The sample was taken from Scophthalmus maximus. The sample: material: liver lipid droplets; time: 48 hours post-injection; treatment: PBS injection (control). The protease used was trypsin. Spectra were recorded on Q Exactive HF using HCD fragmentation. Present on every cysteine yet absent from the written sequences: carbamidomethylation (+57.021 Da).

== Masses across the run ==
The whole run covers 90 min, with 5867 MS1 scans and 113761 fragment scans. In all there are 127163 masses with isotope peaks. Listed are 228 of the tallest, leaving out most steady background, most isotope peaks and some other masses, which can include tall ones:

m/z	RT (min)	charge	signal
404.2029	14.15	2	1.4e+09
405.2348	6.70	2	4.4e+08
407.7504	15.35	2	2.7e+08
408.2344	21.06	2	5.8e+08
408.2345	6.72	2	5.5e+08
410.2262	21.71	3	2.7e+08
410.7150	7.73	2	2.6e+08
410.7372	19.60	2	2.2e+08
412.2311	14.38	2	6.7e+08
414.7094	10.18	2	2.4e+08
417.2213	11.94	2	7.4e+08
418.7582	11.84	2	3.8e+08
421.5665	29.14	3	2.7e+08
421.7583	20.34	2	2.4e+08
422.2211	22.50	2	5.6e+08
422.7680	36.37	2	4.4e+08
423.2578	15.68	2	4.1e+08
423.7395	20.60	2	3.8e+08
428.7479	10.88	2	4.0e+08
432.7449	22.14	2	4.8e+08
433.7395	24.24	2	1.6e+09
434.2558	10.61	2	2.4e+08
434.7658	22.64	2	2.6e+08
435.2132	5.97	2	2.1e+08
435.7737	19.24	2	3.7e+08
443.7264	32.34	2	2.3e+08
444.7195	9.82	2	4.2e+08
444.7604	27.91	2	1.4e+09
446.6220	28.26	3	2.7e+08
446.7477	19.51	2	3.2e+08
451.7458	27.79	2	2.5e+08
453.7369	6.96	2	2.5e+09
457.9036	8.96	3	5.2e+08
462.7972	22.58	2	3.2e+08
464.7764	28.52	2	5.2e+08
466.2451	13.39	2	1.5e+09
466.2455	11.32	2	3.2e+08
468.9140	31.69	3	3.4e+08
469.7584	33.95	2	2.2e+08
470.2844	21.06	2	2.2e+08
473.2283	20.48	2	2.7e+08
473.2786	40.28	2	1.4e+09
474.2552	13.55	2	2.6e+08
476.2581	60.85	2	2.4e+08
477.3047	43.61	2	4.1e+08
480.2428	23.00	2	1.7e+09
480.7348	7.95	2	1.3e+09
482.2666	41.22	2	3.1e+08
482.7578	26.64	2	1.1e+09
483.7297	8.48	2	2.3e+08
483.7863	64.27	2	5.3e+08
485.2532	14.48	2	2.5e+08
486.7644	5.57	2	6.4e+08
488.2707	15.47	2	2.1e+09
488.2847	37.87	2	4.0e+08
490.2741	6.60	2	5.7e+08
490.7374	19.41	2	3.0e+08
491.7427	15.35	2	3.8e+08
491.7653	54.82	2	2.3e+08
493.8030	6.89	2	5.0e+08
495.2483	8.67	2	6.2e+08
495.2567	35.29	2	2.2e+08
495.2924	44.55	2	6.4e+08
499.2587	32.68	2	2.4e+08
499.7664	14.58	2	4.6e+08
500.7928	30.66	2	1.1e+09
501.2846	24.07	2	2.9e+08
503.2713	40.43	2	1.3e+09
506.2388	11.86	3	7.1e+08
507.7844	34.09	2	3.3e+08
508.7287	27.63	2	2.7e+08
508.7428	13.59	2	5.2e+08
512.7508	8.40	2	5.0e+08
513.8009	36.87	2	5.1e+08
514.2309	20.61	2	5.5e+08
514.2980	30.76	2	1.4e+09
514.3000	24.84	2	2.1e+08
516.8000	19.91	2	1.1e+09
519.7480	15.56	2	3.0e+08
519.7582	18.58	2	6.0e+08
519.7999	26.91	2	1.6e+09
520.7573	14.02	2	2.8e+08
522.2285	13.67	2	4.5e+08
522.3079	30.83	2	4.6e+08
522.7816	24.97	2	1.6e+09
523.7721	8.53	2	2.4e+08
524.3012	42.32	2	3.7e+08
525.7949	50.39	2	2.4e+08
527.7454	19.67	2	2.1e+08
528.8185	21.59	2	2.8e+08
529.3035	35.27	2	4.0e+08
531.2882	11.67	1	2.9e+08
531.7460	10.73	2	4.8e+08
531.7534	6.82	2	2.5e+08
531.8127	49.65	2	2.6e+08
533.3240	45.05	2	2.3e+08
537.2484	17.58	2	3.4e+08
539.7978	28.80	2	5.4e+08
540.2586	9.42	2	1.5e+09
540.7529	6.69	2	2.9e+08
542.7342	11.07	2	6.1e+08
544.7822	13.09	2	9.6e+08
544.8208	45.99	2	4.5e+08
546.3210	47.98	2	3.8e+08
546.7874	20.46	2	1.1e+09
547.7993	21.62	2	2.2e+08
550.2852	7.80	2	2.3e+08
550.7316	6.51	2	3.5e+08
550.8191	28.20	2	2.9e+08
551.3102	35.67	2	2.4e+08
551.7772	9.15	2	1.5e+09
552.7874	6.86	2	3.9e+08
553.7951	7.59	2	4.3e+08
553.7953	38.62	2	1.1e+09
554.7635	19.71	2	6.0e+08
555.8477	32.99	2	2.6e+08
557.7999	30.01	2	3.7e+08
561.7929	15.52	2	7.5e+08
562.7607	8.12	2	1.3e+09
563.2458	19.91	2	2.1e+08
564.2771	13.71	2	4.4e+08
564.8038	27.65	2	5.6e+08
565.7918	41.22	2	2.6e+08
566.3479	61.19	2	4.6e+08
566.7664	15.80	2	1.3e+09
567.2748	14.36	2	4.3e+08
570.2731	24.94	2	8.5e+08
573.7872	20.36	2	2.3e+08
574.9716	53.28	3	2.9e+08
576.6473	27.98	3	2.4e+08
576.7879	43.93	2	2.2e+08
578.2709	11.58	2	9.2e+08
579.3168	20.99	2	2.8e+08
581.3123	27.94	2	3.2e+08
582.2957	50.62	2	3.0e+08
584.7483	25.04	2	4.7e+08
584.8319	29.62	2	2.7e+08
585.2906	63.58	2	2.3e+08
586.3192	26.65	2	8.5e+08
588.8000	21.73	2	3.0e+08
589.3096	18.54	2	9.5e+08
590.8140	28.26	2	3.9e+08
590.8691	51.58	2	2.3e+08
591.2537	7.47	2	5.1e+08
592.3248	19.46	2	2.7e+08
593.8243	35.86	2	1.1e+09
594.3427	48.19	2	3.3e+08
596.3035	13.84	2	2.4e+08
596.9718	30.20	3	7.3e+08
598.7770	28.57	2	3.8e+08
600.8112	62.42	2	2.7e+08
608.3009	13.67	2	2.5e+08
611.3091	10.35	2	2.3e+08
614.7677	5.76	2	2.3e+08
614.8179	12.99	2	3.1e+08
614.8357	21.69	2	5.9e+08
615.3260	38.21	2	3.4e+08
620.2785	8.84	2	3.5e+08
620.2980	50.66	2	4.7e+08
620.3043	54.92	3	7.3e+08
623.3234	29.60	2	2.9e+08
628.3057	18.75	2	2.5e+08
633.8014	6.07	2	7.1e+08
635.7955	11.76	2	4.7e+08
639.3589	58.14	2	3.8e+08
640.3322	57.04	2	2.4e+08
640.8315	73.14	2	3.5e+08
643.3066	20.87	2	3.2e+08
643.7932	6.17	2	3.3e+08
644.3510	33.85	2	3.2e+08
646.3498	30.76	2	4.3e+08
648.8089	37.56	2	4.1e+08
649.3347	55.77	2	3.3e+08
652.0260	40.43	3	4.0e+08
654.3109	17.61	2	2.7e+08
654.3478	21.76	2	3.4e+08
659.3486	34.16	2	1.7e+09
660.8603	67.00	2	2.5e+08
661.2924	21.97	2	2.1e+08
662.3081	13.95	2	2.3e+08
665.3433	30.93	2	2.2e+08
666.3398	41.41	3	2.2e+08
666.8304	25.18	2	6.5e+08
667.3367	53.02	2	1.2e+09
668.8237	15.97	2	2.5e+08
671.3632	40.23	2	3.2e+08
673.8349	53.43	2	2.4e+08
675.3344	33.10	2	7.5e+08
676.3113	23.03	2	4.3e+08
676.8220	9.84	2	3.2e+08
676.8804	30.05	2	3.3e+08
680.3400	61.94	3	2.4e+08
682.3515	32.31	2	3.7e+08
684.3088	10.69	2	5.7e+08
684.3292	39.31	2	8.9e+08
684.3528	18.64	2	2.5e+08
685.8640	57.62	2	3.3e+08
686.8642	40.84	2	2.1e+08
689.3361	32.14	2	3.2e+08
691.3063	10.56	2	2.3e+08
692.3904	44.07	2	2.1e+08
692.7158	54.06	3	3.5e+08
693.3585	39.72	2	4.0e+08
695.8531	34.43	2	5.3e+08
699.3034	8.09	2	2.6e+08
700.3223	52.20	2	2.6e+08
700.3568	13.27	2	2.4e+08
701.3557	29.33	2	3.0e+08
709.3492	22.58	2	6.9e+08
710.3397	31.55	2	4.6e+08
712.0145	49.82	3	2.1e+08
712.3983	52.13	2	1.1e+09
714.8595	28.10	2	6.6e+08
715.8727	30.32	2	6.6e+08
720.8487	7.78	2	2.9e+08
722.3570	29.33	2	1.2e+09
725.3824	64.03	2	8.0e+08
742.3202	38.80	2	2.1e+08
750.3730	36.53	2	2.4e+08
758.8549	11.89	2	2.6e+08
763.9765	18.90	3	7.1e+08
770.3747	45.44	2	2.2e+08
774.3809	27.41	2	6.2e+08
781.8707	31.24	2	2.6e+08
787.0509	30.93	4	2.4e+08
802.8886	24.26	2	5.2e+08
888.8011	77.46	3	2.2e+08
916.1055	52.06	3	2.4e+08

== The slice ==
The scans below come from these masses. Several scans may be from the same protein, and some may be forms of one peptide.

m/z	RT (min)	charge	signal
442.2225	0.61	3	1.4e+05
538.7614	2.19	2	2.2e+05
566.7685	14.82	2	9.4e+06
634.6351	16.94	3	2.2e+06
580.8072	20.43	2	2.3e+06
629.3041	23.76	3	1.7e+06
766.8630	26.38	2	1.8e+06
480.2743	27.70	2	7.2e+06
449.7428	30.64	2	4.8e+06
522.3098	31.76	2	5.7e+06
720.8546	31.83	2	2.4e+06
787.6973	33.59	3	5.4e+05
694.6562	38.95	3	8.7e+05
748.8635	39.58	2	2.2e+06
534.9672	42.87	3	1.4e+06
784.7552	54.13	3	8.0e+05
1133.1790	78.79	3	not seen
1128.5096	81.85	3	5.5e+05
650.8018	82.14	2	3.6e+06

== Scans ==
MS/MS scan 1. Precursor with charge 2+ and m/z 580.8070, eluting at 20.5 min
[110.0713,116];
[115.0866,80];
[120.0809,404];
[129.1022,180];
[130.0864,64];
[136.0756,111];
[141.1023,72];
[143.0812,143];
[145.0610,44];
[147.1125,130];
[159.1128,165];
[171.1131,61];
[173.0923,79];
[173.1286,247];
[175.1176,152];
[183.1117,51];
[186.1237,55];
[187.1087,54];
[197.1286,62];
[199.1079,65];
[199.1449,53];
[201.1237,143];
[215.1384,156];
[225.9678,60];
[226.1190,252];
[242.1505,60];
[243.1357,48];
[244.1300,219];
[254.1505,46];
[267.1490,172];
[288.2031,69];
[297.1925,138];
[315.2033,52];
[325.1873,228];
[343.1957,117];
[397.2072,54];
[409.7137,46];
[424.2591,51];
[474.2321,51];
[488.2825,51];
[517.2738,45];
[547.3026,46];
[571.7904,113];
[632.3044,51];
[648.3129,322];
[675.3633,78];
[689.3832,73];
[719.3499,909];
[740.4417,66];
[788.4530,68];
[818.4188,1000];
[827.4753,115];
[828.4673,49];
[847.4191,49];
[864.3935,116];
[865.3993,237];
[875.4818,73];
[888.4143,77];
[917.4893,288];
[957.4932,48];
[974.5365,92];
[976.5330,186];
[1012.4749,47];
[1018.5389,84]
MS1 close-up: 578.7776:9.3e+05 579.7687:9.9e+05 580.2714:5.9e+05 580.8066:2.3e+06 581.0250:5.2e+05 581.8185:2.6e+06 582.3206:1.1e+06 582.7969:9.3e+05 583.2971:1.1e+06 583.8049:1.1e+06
Suggested sequence: AATVVACEALR, probability 99%
Protein: a variant or close relative of cAMP-dependent protein kinase type I-alpha regulatory subunit (PRKAR1A, A0A8D3DYM1)
Peak labels: 115.0866 (a2+), 143.0812 (b2+), 171.1131 (int(VA)), 173.0923 (int(AT)), 173.1286 (int(TV-CO)), 175.1176 (y1+), 183.1117 (int(TV-H2O)), 199.1449 (int(VV)), 201.1237 (int(TV)), 226.1190 (b3-H2O+), 244.1300 (b3+), 288.2031 (y2+), 315.2033 (a4+), 325.1873 (b4-H2O+), 343.1957 (b4+), 409.7137 (y7++), 424.2591 (b5-H2O+), 488.2825 (y4+), 648.3129 (y5+), 719.3499 (y6+), 818.4188 (y7+), 917.4893 (y8+), 1018.5389 (y9+)

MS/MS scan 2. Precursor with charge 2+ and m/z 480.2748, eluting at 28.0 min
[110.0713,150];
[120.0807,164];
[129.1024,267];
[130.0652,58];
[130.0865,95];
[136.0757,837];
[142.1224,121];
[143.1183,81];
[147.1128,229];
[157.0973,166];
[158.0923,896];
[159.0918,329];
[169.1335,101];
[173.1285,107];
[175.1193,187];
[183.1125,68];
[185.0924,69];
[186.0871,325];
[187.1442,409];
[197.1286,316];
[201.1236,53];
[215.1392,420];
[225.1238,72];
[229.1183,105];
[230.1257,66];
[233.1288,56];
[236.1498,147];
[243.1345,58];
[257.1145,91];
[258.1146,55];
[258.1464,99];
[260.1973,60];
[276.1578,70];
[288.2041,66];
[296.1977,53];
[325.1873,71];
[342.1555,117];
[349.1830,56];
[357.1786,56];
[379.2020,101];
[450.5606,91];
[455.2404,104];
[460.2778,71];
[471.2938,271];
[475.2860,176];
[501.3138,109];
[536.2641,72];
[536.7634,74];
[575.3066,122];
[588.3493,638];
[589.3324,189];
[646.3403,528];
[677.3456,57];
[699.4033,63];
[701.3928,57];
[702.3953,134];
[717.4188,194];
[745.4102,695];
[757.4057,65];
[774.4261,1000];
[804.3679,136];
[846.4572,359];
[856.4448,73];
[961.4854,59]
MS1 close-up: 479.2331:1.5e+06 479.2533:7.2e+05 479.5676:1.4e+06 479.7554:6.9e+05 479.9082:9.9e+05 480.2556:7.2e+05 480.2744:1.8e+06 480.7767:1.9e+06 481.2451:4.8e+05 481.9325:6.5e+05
Suggested sequence: LTVADALEK, probability 99%
Protein: a variant or close relative of cAMP-dependent protein kinase type I-alpha regulatory subunit (PRKAR1A, A0A8D3DYM1)
Peak labels: 129.1024 (y1-H2O+), 130.0865 (y1-NH3+), 147.1128 (y1+), 187.1442 (a2+), 197.1286 (b2-H2O+), 215.1392 (b2+), 258.1464 (y2-H2O+), 276.1578 (y2+), 296.1977 (b3-H2O+), 357.1786 (int(VADA)), 460.2778 (y4+), 575.3066 (y5+), 646.3403 (y6+), 745.4102 (y7+), 846.4572 (y8+)

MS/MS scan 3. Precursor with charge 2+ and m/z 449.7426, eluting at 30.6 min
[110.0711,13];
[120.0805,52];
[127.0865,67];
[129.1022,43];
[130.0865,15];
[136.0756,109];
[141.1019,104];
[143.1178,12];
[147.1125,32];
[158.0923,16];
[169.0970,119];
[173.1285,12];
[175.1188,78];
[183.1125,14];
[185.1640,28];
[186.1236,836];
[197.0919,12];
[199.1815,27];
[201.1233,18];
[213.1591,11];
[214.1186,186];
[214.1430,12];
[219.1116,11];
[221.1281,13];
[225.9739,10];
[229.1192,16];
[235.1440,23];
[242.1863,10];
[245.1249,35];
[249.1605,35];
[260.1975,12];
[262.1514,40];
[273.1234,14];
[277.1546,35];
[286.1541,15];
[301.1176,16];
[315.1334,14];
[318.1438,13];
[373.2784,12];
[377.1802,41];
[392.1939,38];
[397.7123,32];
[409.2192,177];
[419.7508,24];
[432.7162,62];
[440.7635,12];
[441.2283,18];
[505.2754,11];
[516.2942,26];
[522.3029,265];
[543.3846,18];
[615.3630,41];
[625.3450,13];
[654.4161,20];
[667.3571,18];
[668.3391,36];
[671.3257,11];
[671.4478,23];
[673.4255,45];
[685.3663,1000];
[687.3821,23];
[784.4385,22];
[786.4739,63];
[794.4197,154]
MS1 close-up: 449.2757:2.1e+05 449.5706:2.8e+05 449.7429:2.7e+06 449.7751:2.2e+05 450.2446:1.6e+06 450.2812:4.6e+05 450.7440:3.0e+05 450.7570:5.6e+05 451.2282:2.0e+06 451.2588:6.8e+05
Suggested sequence: NVYLFSR, probability 99%
Protein: Apolipoprotein M (A0A8D3E4M8)
Peak labels: 120.0805 (imm F), 136.0756 (imm Y), 158.0923 (y1-NH3+), 175.1188 (y1+), 186.1236 (a2+), 197.0919 (b2-NH3+), 214.1186 (b2+), 245.1249 (y2-NH3+), 249.1605 (int(YL-CO)), 262.1514 (y2+), 277.1546 (int(YL)), 377.1802 (b3+), 392.1939 (y3-NH3+), 409.2192 (y3+), 441.2283 (parent-NH3++), 505.2754 (y4-NH3+), 522.3029 (y4+), 667.3571 (y5-H2O+), 668.3391 (y5-NH3+), 685.3663 (y5+), 784.4385 (y6+)

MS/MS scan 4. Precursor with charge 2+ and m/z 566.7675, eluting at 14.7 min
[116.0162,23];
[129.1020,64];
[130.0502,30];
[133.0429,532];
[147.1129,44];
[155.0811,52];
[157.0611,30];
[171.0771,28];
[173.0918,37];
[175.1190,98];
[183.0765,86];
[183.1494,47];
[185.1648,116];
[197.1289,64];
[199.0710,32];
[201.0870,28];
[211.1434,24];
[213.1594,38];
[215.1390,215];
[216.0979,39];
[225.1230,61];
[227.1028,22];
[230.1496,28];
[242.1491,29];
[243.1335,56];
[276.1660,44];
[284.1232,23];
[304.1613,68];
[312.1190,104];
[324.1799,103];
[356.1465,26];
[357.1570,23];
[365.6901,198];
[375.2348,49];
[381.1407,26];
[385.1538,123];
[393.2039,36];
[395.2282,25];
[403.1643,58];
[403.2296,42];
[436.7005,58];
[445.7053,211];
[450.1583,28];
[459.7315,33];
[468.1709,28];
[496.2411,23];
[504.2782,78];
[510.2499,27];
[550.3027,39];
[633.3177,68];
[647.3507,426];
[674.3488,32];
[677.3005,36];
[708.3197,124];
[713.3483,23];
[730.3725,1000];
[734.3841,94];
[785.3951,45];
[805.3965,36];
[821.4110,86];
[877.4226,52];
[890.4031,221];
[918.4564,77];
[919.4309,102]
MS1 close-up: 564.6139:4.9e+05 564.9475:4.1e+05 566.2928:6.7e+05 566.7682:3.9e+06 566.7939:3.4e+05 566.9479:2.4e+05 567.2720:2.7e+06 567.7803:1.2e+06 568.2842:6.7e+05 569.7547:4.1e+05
Suggested sequence: ELCPEEVTR, probability 99%
Protein: Apolipoprotein M (A0A8D3E4M8)
Peak labels: 133.0429 (imm C(cam)), 175.1190 (y1+), 215.1390 (a2+), 225.1230 (b2-H2O+), 227.1028 (int(PE)), 243.1335 (b2+), 276.1660 (y2+), 356.1465 (int(PEE)), 365.6901 (y6++), 375.2348 (y3+), 385.1538 (b3-H2O+), 403.1643 (b3+), 436.7005 (y7-H2O++), 445.7053 (y7++), 504.2782 (y4+), 633.3177 (y5+), 713.3483 (y6-NH3+), 730.3725 (y6+), 890.4031 (y7+)

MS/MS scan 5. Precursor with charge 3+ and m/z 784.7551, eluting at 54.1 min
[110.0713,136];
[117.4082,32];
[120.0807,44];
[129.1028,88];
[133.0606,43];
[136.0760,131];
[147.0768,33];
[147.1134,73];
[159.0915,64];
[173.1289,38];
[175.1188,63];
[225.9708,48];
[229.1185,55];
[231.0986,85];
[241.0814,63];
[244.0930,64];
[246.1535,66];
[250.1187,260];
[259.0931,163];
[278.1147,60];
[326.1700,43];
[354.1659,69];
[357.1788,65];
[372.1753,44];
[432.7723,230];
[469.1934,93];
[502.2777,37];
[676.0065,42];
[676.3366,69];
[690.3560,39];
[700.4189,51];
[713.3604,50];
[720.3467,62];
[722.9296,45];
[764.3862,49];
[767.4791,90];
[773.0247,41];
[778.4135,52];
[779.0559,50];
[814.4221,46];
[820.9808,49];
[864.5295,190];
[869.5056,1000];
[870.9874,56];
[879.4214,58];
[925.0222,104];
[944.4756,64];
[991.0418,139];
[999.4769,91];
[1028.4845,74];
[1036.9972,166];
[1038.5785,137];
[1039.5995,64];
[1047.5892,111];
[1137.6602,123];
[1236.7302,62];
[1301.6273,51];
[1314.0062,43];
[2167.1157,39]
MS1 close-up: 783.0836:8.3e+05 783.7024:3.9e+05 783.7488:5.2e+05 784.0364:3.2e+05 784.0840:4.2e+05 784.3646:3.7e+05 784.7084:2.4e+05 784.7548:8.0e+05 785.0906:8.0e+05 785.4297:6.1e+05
Suggested sequence: EELDQPPVAHVVSSPPVSLPVR, probability 99%
Protein: PKD domain-containing protein (F2P81_023219, A0A6A4RVP0)
Peak labels: 110.0713 (imm H), 175.1188 (y1+), 229.1185 (int(LD)), 231.0986 (a2+), 241.0814 (b2-H2O+), 244.0930 (int(DQ)), 259.0931 (b2+), 354.1659 (b3-H2O+), 357.1788 (int(LDQ)), 372.1753 (b3+), 432.7723 (y8++), 469.1934 (b4-H2O+), 502.2777 (int(PPVAH)), 767.4791 (y7+), 820.9808 (y16++), 864.5295 (y8+), 869.5056 (y17++), 925.0222 (y18-NH3++), 991.0418 (y19++), 1038.5785 (y10+), 1047.5892 (y20++), 1137.6602 (y11+), 1236.7302 (y12+)

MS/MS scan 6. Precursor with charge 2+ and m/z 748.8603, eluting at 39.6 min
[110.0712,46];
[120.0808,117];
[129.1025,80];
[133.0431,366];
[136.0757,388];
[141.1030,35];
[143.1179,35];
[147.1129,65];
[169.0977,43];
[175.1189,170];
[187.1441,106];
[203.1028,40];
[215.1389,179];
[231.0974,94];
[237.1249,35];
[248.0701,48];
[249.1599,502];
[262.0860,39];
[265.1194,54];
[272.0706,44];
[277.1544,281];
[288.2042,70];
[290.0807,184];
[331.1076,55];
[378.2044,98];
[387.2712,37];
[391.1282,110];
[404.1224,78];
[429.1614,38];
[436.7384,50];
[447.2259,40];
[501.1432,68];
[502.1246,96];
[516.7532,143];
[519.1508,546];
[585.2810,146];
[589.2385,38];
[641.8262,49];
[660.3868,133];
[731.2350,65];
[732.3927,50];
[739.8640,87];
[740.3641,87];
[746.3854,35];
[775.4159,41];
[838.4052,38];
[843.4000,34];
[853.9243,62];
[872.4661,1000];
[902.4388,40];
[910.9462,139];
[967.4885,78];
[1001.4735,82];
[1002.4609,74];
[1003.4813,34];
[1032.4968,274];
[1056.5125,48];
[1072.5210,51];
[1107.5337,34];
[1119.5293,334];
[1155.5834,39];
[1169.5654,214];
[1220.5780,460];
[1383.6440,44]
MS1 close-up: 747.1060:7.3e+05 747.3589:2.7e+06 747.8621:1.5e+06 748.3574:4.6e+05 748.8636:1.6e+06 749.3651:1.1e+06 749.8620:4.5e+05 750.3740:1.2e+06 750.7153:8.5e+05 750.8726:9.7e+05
Suggested sequence: LYTSCPDCLVLR, probability 90%
Protein: Apolipoprotein M (A0A8D3E4M8)
Peak labels: 133.0431 (imm C(cam)), 136.0757 (imm Y), 175.1189 (y1+), 237.1249 (int(YT-CO)), 248.0701 (int(SC)), 249.1599 (a2+), 265.1194 (int(YT)), 277.1544 (b2+), 288.2042 (y2+), 378.2044 (b3+), 387.2712 (y3+), 436.7384 (y7++), 447.2259 (b4-H2O+), 516.7532 (y8++), 660.3868 (y5+), 739.8640 (parent-H2O++), 740.3641 (parent-H2O++ isotope), 775.4159 (y6+), 872.4661 (y7+), 1032.4968 (y8+), 1119.5293 (y9+), 1220.5780 (y10+), 1383.6440 (y11+)

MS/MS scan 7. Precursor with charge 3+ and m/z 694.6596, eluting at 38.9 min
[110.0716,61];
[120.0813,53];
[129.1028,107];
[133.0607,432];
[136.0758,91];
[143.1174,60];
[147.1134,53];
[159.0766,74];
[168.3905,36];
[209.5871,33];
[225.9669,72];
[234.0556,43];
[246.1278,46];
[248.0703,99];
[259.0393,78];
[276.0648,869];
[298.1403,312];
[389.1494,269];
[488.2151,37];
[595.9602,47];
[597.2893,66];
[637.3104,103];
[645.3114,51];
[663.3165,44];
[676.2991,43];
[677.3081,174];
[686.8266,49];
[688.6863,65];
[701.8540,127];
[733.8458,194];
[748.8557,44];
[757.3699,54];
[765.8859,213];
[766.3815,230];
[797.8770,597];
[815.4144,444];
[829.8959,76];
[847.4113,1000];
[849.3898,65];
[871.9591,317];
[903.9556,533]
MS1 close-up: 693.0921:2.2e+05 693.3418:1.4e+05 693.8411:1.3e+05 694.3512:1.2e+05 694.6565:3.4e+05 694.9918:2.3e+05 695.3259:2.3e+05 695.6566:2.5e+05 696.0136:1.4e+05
Suggested sequence: DCIVQLCTSRPDRPM[Oxidation]AF, probability 95%
Protein: cAMP-dependent protein kinase type I-alpha regulatory subunit (PRKAR1A, A0A8D3DYM1)
Peak labels: 120.0813 (imm F), 248.0703 (a2+), 276.0648 (b2+), 389.1494 (b3+), 488.2151 (b4+), 597.2893 (y10++), 637.3104 (y5+), 677.3081 (y11++), 733.8458 (y12++), 797.8770 (y13++), 815.4144 (y14-CH4SO++), 847.4113 (y14++), 849.3898 (y7+), 871.9591 (y15-CH4SO++), 903.9556 (y15++)

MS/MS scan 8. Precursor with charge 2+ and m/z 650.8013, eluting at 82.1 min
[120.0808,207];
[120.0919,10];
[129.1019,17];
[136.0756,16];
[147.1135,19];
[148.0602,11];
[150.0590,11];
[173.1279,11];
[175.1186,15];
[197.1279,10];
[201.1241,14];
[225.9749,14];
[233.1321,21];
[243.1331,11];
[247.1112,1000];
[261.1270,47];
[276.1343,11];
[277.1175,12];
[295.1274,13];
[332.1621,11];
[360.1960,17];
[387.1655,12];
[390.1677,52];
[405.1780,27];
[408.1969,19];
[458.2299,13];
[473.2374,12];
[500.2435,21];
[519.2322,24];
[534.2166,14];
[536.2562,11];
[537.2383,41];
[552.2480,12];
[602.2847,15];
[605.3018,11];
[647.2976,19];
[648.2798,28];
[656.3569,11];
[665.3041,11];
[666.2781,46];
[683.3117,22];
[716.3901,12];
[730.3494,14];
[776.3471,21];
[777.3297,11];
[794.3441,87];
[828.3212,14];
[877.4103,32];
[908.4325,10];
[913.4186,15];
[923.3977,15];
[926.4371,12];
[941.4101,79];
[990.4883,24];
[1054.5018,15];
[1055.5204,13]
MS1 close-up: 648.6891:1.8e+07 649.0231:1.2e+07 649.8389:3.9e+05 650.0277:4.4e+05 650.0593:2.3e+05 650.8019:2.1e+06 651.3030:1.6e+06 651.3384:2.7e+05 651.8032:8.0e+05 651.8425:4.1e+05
Suggested sequence: none found

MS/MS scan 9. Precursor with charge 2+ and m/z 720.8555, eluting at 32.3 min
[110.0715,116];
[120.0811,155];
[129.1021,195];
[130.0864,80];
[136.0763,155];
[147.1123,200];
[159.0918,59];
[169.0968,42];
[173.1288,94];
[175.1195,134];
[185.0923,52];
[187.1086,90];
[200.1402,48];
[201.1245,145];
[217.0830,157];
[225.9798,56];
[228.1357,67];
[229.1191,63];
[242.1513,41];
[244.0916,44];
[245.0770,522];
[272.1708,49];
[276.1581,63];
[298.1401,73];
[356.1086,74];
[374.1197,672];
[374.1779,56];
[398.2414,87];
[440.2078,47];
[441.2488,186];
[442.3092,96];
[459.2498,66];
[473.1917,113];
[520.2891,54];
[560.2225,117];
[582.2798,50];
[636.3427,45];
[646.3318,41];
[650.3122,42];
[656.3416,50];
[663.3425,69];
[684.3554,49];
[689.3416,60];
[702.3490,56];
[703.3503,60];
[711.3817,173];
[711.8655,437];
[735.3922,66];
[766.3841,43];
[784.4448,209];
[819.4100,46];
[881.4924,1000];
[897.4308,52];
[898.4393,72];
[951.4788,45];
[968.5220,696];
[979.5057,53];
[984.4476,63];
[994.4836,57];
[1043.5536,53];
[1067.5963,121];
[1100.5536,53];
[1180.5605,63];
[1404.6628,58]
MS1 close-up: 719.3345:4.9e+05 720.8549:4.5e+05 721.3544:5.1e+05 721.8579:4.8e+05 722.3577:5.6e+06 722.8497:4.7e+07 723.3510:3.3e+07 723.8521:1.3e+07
Suggested sequence: DEEVSPPMNPVVK, probability 99%
Protein: cAMP-dependent protein kinase type I-alpha regulatory subunit (PRKAR1A, A0A8D3DYM1)
Peak labels: 129.1021 (y1-H2O+), 130.0864 (y1-NH3+), 147.1123 (y1+), 169.0968 (int(VS-H2O)), 185.0923 (int(SP)), 187.1086 (int(VS)), 201.1245 (int(EV-CO)), 217.0830 (a2+), 229.1191 (int(EV)), 245.0770 (b2+), 356.1086 (b3-H2O+), 374.1197 (b3+), 441.2488 (y8++), 442.3092 (y4+), 473.1917 (b4+), 560.2225 (b5+), 663.3425 (y12++), 784.4448 (y7+), 881.4924 (y8+), 968.5220 (y9+), 1067.5963 (y10+)

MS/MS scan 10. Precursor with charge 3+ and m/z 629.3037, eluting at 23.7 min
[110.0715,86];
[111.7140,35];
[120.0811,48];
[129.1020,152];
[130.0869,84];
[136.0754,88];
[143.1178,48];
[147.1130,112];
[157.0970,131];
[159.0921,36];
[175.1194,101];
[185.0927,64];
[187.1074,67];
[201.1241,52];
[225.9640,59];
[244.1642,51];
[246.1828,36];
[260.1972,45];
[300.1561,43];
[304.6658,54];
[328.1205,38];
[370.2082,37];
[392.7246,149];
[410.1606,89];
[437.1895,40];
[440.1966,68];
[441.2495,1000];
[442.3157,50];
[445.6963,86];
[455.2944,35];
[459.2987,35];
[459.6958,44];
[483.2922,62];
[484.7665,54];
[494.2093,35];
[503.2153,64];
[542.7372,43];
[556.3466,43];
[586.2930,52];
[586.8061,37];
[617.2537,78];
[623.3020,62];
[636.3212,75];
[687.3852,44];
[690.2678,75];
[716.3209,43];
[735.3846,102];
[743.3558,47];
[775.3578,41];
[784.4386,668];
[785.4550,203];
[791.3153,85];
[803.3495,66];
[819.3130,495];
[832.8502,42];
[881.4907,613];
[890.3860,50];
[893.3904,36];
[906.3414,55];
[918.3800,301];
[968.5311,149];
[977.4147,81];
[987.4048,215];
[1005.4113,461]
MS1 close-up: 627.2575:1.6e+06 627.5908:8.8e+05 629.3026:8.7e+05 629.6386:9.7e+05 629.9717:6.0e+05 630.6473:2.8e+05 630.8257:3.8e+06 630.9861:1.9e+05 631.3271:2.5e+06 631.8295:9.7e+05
Compared with scan 9, this peptide measures about 445.19 Da heavier. Recurring here: scan 9's y1+, y7+, y8+, y8++ and y9+. Moved by the same mass: scan 9's b2+ to 690.2678 (b6+ here), b3+ to 819.3130 (b7+ here), b4+ to 918.3800 (b8+ here), b5+ to 1005.4113 (b9+ here).
Suggested sequence: SDSRDEEVSPPMNPVVK, probability 99%
Protein: cAMP-dependent protein kinase type I-alpha regulatory subunit (PRKAR1A, A0A8D3DYM1)
Peak labels: 129.1020 (y1-H2O+), 130.0869 (y1-NH3+), 147.1130 (y1+), 157.0970 (int(SP-CO)), 185.0927 (int(SP)), 187.1074 (int(VS)), 246.1828 (y2+), 392.7246 (y7++), 410.1606 (b7++), 440.1966 (int(PPMN)), 441.2495 (y8++), 459.6958 (b8++), 484.7665 (y9++), 494.2093 (b9-H2O++), 503.2153 (b9++), 542.7372 (b10-H2O++), 556.3466 (y5+), 623.3020 (parent-H2O+++), 636.3212 (int(PPMNPV)), 687.3852 (y6+), 690.2678 (b6+), 784.4386 (y7+), 791.3153 (a7+), 819.3130 (b7+), 881.4907 (y8+), 890.3860 (a8+), 918.3800 (b8+), 968.5311 (y9+), 977.4147 (a9+), 987.4048 (b9-H2O+), 1005.4113 (b9+)

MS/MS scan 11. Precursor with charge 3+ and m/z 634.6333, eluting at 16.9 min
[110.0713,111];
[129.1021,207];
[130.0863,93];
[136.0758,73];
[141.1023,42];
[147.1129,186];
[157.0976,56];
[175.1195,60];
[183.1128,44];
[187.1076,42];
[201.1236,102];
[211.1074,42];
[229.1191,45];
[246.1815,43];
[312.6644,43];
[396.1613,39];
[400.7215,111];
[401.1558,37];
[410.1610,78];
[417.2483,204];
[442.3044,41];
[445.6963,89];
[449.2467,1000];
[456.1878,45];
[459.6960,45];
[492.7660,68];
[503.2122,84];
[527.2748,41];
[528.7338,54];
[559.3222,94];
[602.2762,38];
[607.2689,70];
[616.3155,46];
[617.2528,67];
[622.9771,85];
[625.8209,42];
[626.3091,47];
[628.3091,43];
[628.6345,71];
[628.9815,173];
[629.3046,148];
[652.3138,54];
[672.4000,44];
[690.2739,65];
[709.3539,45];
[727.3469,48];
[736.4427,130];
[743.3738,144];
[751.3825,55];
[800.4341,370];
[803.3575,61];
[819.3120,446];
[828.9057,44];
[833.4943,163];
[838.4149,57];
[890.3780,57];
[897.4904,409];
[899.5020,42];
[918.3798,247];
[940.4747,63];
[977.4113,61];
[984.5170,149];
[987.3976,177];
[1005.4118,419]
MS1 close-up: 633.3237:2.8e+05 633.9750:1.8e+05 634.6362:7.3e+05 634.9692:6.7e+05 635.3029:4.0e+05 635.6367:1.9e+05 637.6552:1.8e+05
Against scan 10, the neutral mass is about 15.99 Da heavier. The peaks in common include scan 10's b7+, b7++, b8+, b8++, b9+, b9++, y1+ and y2+. Shifted by that mass, divided by the ion's charge: that scan's y7+ to 800.4341, y7++ to 400.7215, y8+ to 897.4904, y8++ to 449.2467, y9+ to 984.5170.
Suggested sequence: SDSRDEEVSPPM[Oxidation]NPVVK, probability 99%
Protein: cAMP-dependent protein kinase type I-alpha regulatory subunit (PRKAR1A, A0A8D3DYM1)
Peak labels: 129.1021 (y1-H2O+), 130.0863 (y1-NH3+), 147.1129 (y1+), 187.1076 (int(VS)), 201.1236 (int(EV-CO)), 211.1074 (int(EV-H2O)), 229.1191 (int(EV)), 246.1815 (y2+), 400.7215 (y7++), 401.1558 (b7-H2O++), 410.1610 (b7++), 417.2483 (y8-CH4SO++), 442.3044 (y4+), 449.2467 (y8++), 459.6960 (b8++), 492.7660 (y9++), 503.2122 (b9++), 628.6345 (parent-H2O+++), 652.3138 (int(PPM[Oxidation]NPV)), 690.2739 (b6+), 800.4341 (y7+), 819.3120 (b7+), 833.4943 (y8-CH4SO+), 897.4904 (y8+), 918.3798 (b8+), 984.5170 (y9+), 987.3976 (b9-H2O+), 1005.4118 (b9+)

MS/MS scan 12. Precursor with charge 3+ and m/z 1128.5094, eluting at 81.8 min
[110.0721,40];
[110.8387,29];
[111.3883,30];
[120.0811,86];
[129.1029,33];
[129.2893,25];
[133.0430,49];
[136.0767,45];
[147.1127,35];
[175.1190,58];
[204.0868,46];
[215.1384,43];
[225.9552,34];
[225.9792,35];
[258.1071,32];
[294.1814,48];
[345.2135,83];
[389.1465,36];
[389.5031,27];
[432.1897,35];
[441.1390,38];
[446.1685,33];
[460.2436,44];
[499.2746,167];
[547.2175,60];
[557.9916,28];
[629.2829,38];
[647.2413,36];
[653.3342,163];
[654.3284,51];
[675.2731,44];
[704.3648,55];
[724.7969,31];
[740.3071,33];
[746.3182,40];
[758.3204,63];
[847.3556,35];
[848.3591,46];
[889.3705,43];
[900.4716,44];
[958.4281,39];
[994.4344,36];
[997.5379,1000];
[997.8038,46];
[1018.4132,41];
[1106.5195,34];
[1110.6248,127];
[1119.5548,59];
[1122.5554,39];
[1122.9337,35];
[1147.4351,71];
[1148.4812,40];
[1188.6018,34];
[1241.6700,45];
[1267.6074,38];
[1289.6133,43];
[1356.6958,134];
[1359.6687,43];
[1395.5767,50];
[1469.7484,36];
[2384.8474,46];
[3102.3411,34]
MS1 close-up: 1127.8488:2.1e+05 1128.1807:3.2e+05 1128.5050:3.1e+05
Suggested sequence: ELEQEEMEEFTAQTGCLDMLPPVLMDPTK isolated at M+2, probability 75% or ELEQEEMEEFTAQ[Deamidated]TGCLDMLPPVLMDPTK isolated at M+1, probability 25%
Protein: Apolipoprotein M (A0A8D3E4M8)
Peak labels, assuming the first: 120.0811 (imm F), 129.1029 (y1-H2O+), 133.0430 (imm C(cam)), 147.1127 (y1+), 215.1384 (a2+), 258.1071 (int(EQ)), 294.1814 (int(PPV)), 345.2135 (y3+), 389.1465 (int(CLD)), 432.1897 (int(TGCL)), 446.1685 (int(GCLD)), 460.2436 (y4+), 499.2746 (y9++), 629.2829 (b5+), 653.3342 (int(PPVLMD)), 704.3648 (y6+), 740.3071 (b6-H2O+), 758.3204 (b6+), 889.3705 (b7+), 900.4716 (y8+), 997.5379 (y9+), 1018.4132 (b8+), 1110.6248 (y10+), 1147.4351 (b9+), 1241.6700 (y11+), 1356.6958 (y12+), 1395.5767 (b11+), 1469.7484 (y13+)

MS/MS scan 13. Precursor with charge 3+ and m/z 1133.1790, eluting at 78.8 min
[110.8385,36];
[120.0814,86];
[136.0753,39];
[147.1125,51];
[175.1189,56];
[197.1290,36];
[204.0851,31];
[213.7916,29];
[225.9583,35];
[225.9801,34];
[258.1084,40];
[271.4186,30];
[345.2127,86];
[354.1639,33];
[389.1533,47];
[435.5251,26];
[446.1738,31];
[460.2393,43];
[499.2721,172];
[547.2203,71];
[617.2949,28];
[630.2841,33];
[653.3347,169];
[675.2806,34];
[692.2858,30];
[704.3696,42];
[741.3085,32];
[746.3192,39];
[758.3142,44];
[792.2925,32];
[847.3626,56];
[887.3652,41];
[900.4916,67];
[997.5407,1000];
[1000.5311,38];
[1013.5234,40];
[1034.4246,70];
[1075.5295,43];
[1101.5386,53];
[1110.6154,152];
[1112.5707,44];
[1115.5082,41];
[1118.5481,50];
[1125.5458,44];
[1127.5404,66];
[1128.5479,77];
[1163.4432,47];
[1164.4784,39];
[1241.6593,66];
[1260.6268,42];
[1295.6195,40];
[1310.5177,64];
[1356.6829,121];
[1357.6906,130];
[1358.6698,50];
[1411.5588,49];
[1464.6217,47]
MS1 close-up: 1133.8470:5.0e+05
Suggested sequence: ELEQEEM[Oxidation]EEFTAQTGCLDMLPPVLMDPTK, probability 90%
Protein: Apolipoprotein M (A0A8D3E4M8)
Peak labels: 120.0814 (imm F), 147.1125 (y1+), 197.1290 (int(PV)), 258.1084 (int(EQ)), 345.2127 (y3+), 354.1639 (b3-H2O+), 460.2393 (y4+), 499.2721 (y9++), 653.3347 (int(PPVLMD)), 704.3696 (y6+), 741.3085 (b6-NH3+), 758.3142 (b6+), 900.4916 (y8+), 997.5407 (y9+), 1110.6154 (y10+), 1163.4432 (b9+), 1241.6593 (y11+), 1310.5177 (b10+), 1356.6829 (y12+), 1357.6906 (y12+ isotope), 1411.5588 (b11+)

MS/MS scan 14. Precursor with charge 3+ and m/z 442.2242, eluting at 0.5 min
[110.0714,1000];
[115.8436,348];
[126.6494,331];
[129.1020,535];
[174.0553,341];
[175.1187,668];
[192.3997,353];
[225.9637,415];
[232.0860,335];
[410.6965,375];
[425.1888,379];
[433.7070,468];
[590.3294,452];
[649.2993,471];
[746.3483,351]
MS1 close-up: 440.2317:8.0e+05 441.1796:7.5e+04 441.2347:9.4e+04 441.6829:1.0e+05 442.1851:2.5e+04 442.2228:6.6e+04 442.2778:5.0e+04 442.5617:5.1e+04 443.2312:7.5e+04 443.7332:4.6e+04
Suggested sequence: not identified

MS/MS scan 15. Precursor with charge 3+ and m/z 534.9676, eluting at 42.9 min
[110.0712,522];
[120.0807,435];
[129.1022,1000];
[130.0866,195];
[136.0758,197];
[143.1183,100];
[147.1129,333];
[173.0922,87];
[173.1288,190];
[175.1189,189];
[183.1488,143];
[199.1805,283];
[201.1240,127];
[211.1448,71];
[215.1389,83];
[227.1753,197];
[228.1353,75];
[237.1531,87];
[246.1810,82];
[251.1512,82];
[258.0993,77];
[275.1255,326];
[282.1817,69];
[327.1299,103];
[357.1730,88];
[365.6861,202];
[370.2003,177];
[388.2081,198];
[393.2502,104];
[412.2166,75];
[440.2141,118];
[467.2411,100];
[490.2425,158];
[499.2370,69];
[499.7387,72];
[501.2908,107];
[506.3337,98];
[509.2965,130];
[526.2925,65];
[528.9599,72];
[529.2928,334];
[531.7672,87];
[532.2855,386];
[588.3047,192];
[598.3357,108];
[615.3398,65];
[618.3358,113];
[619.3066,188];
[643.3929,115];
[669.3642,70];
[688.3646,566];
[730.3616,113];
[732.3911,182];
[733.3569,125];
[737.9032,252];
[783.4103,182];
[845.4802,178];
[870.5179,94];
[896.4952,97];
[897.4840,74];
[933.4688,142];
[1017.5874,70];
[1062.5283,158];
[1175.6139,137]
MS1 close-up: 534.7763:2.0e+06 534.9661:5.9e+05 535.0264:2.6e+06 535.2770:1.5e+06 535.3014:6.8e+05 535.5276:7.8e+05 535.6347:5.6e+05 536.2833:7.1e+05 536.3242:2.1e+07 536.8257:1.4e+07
Suggested sequence: KVSILESLDKWER, probability 99%
Protein: cAMP-dependent protein kinase type I-alpha regulatory subunit (PRKAR1A, A0A8D3DYM1)
Peak labels: 175.1189 (y1+), 211.1448 (b2-NH3+), 467.2411 (y7++), 490.2425 (y3+), 528.9599 (parent-H2O+++), 529.2928 (parent-NH3+++), 531.7672 (y8++), 588.3047 (y9++), 618.3358 (y4+), 688.3646 (y11++), 733.3569 (y5+), 737.9032 (y12++), 870.5179 (b8+), 933.4688 (y7+), 1062.5283 (y8+), 1175.6139 (y9+)
Further peaks fit a co-eluting peptide: HHILNDM[Oxidation]NQFNLHLFVK/4 at m/z 534.78, with 147.1129 (y1+), 246.1810 (y2+), 275.1255 (b2+), 388.2081 (b3+), 393.2502 (y3+), 501.2908 (b4+), 506.3337 (y4+), 615.3398 (b5+), 643.3929 (y5+), 730.3616 (b6+), 1017.5874 (y8+)

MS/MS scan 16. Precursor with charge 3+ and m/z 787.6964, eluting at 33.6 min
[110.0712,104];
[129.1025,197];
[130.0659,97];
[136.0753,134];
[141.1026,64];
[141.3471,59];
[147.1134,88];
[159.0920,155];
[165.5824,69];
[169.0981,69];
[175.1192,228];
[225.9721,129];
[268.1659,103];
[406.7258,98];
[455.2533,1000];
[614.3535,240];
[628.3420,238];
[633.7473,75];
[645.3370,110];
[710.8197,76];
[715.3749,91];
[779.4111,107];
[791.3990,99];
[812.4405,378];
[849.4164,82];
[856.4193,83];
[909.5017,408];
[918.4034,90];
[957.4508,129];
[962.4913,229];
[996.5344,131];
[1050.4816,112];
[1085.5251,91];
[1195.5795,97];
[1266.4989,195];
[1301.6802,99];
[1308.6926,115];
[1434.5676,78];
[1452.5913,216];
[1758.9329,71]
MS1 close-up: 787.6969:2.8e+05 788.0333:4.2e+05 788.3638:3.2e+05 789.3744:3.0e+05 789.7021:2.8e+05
Suggested sequence: SSSWSDSREDEVSPPMNPVVR, probability 90%
Protein: a variant or close relative of cAMP-dependent protein kinase type I-alpha regulatory subunit (PRKAR1A, A0A8D3DYM1)
Peak labels: 159.0920 (imm W), 175.1192 (y1+), 406.7258 (y7++), 455.2533 (y8++), 633.7473 (b11++), 812.4405 (y7+), 856.4193 (y15++), 909.5017 (y8+), 957.4508 (y17++), 996.5344 (y9+), 1050.4816 (y18++), 1266.4989 (b11+), 1434.5676 (b13-H2O+), 1452.5913 (b13+)

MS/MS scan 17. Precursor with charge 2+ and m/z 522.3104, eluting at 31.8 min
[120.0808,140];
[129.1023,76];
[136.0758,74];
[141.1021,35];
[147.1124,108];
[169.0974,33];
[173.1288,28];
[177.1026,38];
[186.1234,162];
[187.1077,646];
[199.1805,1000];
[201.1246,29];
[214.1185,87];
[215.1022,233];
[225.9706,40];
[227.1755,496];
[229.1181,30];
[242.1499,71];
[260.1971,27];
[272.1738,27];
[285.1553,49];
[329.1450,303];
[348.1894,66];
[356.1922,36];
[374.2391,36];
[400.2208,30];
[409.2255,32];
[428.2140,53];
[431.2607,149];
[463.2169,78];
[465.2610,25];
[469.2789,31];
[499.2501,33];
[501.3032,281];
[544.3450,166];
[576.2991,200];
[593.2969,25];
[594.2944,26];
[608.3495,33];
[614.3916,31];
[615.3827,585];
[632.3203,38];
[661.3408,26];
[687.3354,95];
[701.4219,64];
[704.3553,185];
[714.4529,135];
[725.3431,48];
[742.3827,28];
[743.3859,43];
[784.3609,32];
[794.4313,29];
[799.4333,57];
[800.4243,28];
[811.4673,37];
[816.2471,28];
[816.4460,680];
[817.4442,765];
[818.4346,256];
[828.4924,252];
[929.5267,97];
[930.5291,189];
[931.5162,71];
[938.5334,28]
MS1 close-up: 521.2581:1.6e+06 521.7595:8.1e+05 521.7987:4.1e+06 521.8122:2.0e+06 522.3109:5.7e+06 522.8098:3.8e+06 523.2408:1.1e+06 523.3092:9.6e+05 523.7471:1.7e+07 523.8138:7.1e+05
Suggested sequence: no confident match
Some peaks fit a peptide that may have been co-isolated: DVNVAIGNIK/2 at m/z 521.80, with 147.1124 (y1+), 215.1022 (b2+), 260.1971 (y2+), 329.1450 (b3+), 374.2391 (y3+), 428.2140 (b4+), 431.2607 (y4+), 499.2501 (b5+), 544.3450 (y5+), 615.3827 (y6+), 714.4529 (y7+), 828.4924 (y8+)

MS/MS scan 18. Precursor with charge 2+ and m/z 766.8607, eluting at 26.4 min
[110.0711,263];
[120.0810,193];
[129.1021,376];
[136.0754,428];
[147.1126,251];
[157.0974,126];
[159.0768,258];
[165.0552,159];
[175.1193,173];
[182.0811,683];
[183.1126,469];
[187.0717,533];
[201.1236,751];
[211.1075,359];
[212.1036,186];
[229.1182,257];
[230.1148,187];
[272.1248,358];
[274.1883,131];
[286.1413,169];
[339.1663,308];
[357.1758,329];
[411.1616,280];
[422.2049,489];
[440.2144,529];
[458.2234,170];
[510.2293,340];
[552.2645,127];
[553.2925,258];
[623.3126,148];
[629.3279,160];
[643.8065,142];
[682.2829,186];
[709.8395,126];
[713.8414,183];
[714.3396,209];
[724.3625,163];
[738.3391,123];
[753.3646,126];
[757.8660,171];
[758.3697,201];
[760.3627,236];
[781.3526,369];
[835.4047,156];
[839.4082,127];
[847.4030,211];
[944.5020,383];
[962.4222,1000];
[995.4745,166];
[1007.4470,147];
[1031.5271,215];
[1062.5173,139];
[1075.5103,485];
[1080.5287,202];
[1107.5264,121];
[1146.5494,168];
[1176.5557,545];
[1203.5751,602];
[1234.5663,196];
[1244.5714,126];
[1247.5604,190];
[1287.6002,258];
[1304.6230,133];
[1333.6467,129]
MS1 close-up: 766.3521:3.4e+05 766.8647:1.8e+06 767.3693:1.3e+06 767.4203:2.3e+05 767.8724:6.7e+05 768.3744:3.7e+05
Suggested sequence: no peptide assigned

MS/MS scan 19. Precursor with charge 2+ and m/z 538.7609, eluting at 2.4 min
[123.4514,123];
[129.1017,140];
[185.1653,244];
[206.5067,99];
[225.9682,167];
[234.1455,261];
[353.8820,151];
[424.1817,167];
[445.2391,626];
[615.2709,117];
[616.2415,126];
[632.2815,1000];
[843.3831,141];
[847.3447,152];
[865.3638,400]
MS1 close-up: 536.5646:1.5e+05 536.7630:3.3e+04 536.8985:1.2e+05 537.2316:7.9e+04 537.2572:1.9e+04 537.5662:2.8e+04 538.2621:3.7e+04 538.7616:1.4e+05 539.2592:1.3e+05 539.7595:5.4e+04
Suggested sequence: RICSDPNSK, probability 65%
Protein: C-C motif chemokine (A0A8D2ZRB4), if the peptide is right
Peak labels: 129.1017 (y1-H2O+), 234.1455 (y2+), 445.2391 (y4+), 632.2815 (b5+), 843.3831 (b7+)

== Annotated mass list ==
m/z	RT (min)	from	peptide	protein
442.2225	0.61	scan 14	unlabelled	-
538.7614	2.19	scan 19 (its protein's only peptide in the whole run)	RICSDPNSK (uncertain)	C-C motif chemokine (A0A8D2ZRB4), if the peptide is right (rests on one peptide)
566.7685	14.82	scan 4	ELCPEEVTR	Apolipoprotein M (A0A8D3E4M8)
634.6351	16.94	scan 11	SDSRDEEVSPPM[Oxidation]NPVVK	PRKAR1A
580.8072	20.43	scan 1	AATVVACEALR	a variant or close relative of PRKAR1A
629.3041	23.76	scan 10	SDSRDEEVSPPMNPVVK	PRKAR1A
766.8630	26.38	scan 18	unlabelled	-
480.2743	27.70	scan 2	LTVADALEK	a variant or close relative of PRKAR1A
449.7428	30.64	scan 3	NVYLFSR	Apolipoprotein M (A0A8D3E4M8)
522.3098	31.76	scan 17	unlabelled	-
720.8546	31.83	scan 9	DEEVSPPMNPVVK	PRKAR1A
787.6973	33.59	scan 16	SSSWSDSREDEVSPPMNPVVR	a variant or close relative of PRKAR1A
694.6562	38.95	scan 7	DCIVQLCTSRPDRPM[Oxidation]AF	PRKAR1A
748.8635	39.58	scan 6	LYTSCPDCLVLR	Apolipoprotein M (A0A8D3E4M8)
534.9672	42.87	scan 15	KVSILESLDKWER	PRKAR1A
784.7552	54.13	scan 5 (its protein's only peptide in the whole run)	EELDQPPVAHVVSSPPVSLPVR	PKD domain-containing protein (A0A6A4RVP0) (rests on one peptide)
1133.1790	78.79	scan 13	ELEQEEM[Oxidation]EEFTAQTGCLDMLPPVLMDPTK	Apolipoprotein M (A0A8D3E4M8)
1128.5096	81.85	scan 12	ELEQEEMEEFTAQTGCLDMLPPVLMDPTK isolated at M+2 (uncertain)	Apolipoprotein M (A0A8D3E4M8)
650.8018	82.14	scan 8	unlabelled	-

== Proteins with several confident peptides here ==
- Scans 1, 2, 7, 9, 10, 11, 15 and 16: 7 peptides of cAMP-dependent protein kinase type I-alpha regulatory subunit (PRKAR1A, A0A8D3DYM1) or of its close relatives.
- Scans 3, 4, 6, 12 and 13: 4 peptides of Apolipoprotein M (A0A8D3E4M8). These scans cover residues 116-127, 137-143 and 146-183 of its 190 residues.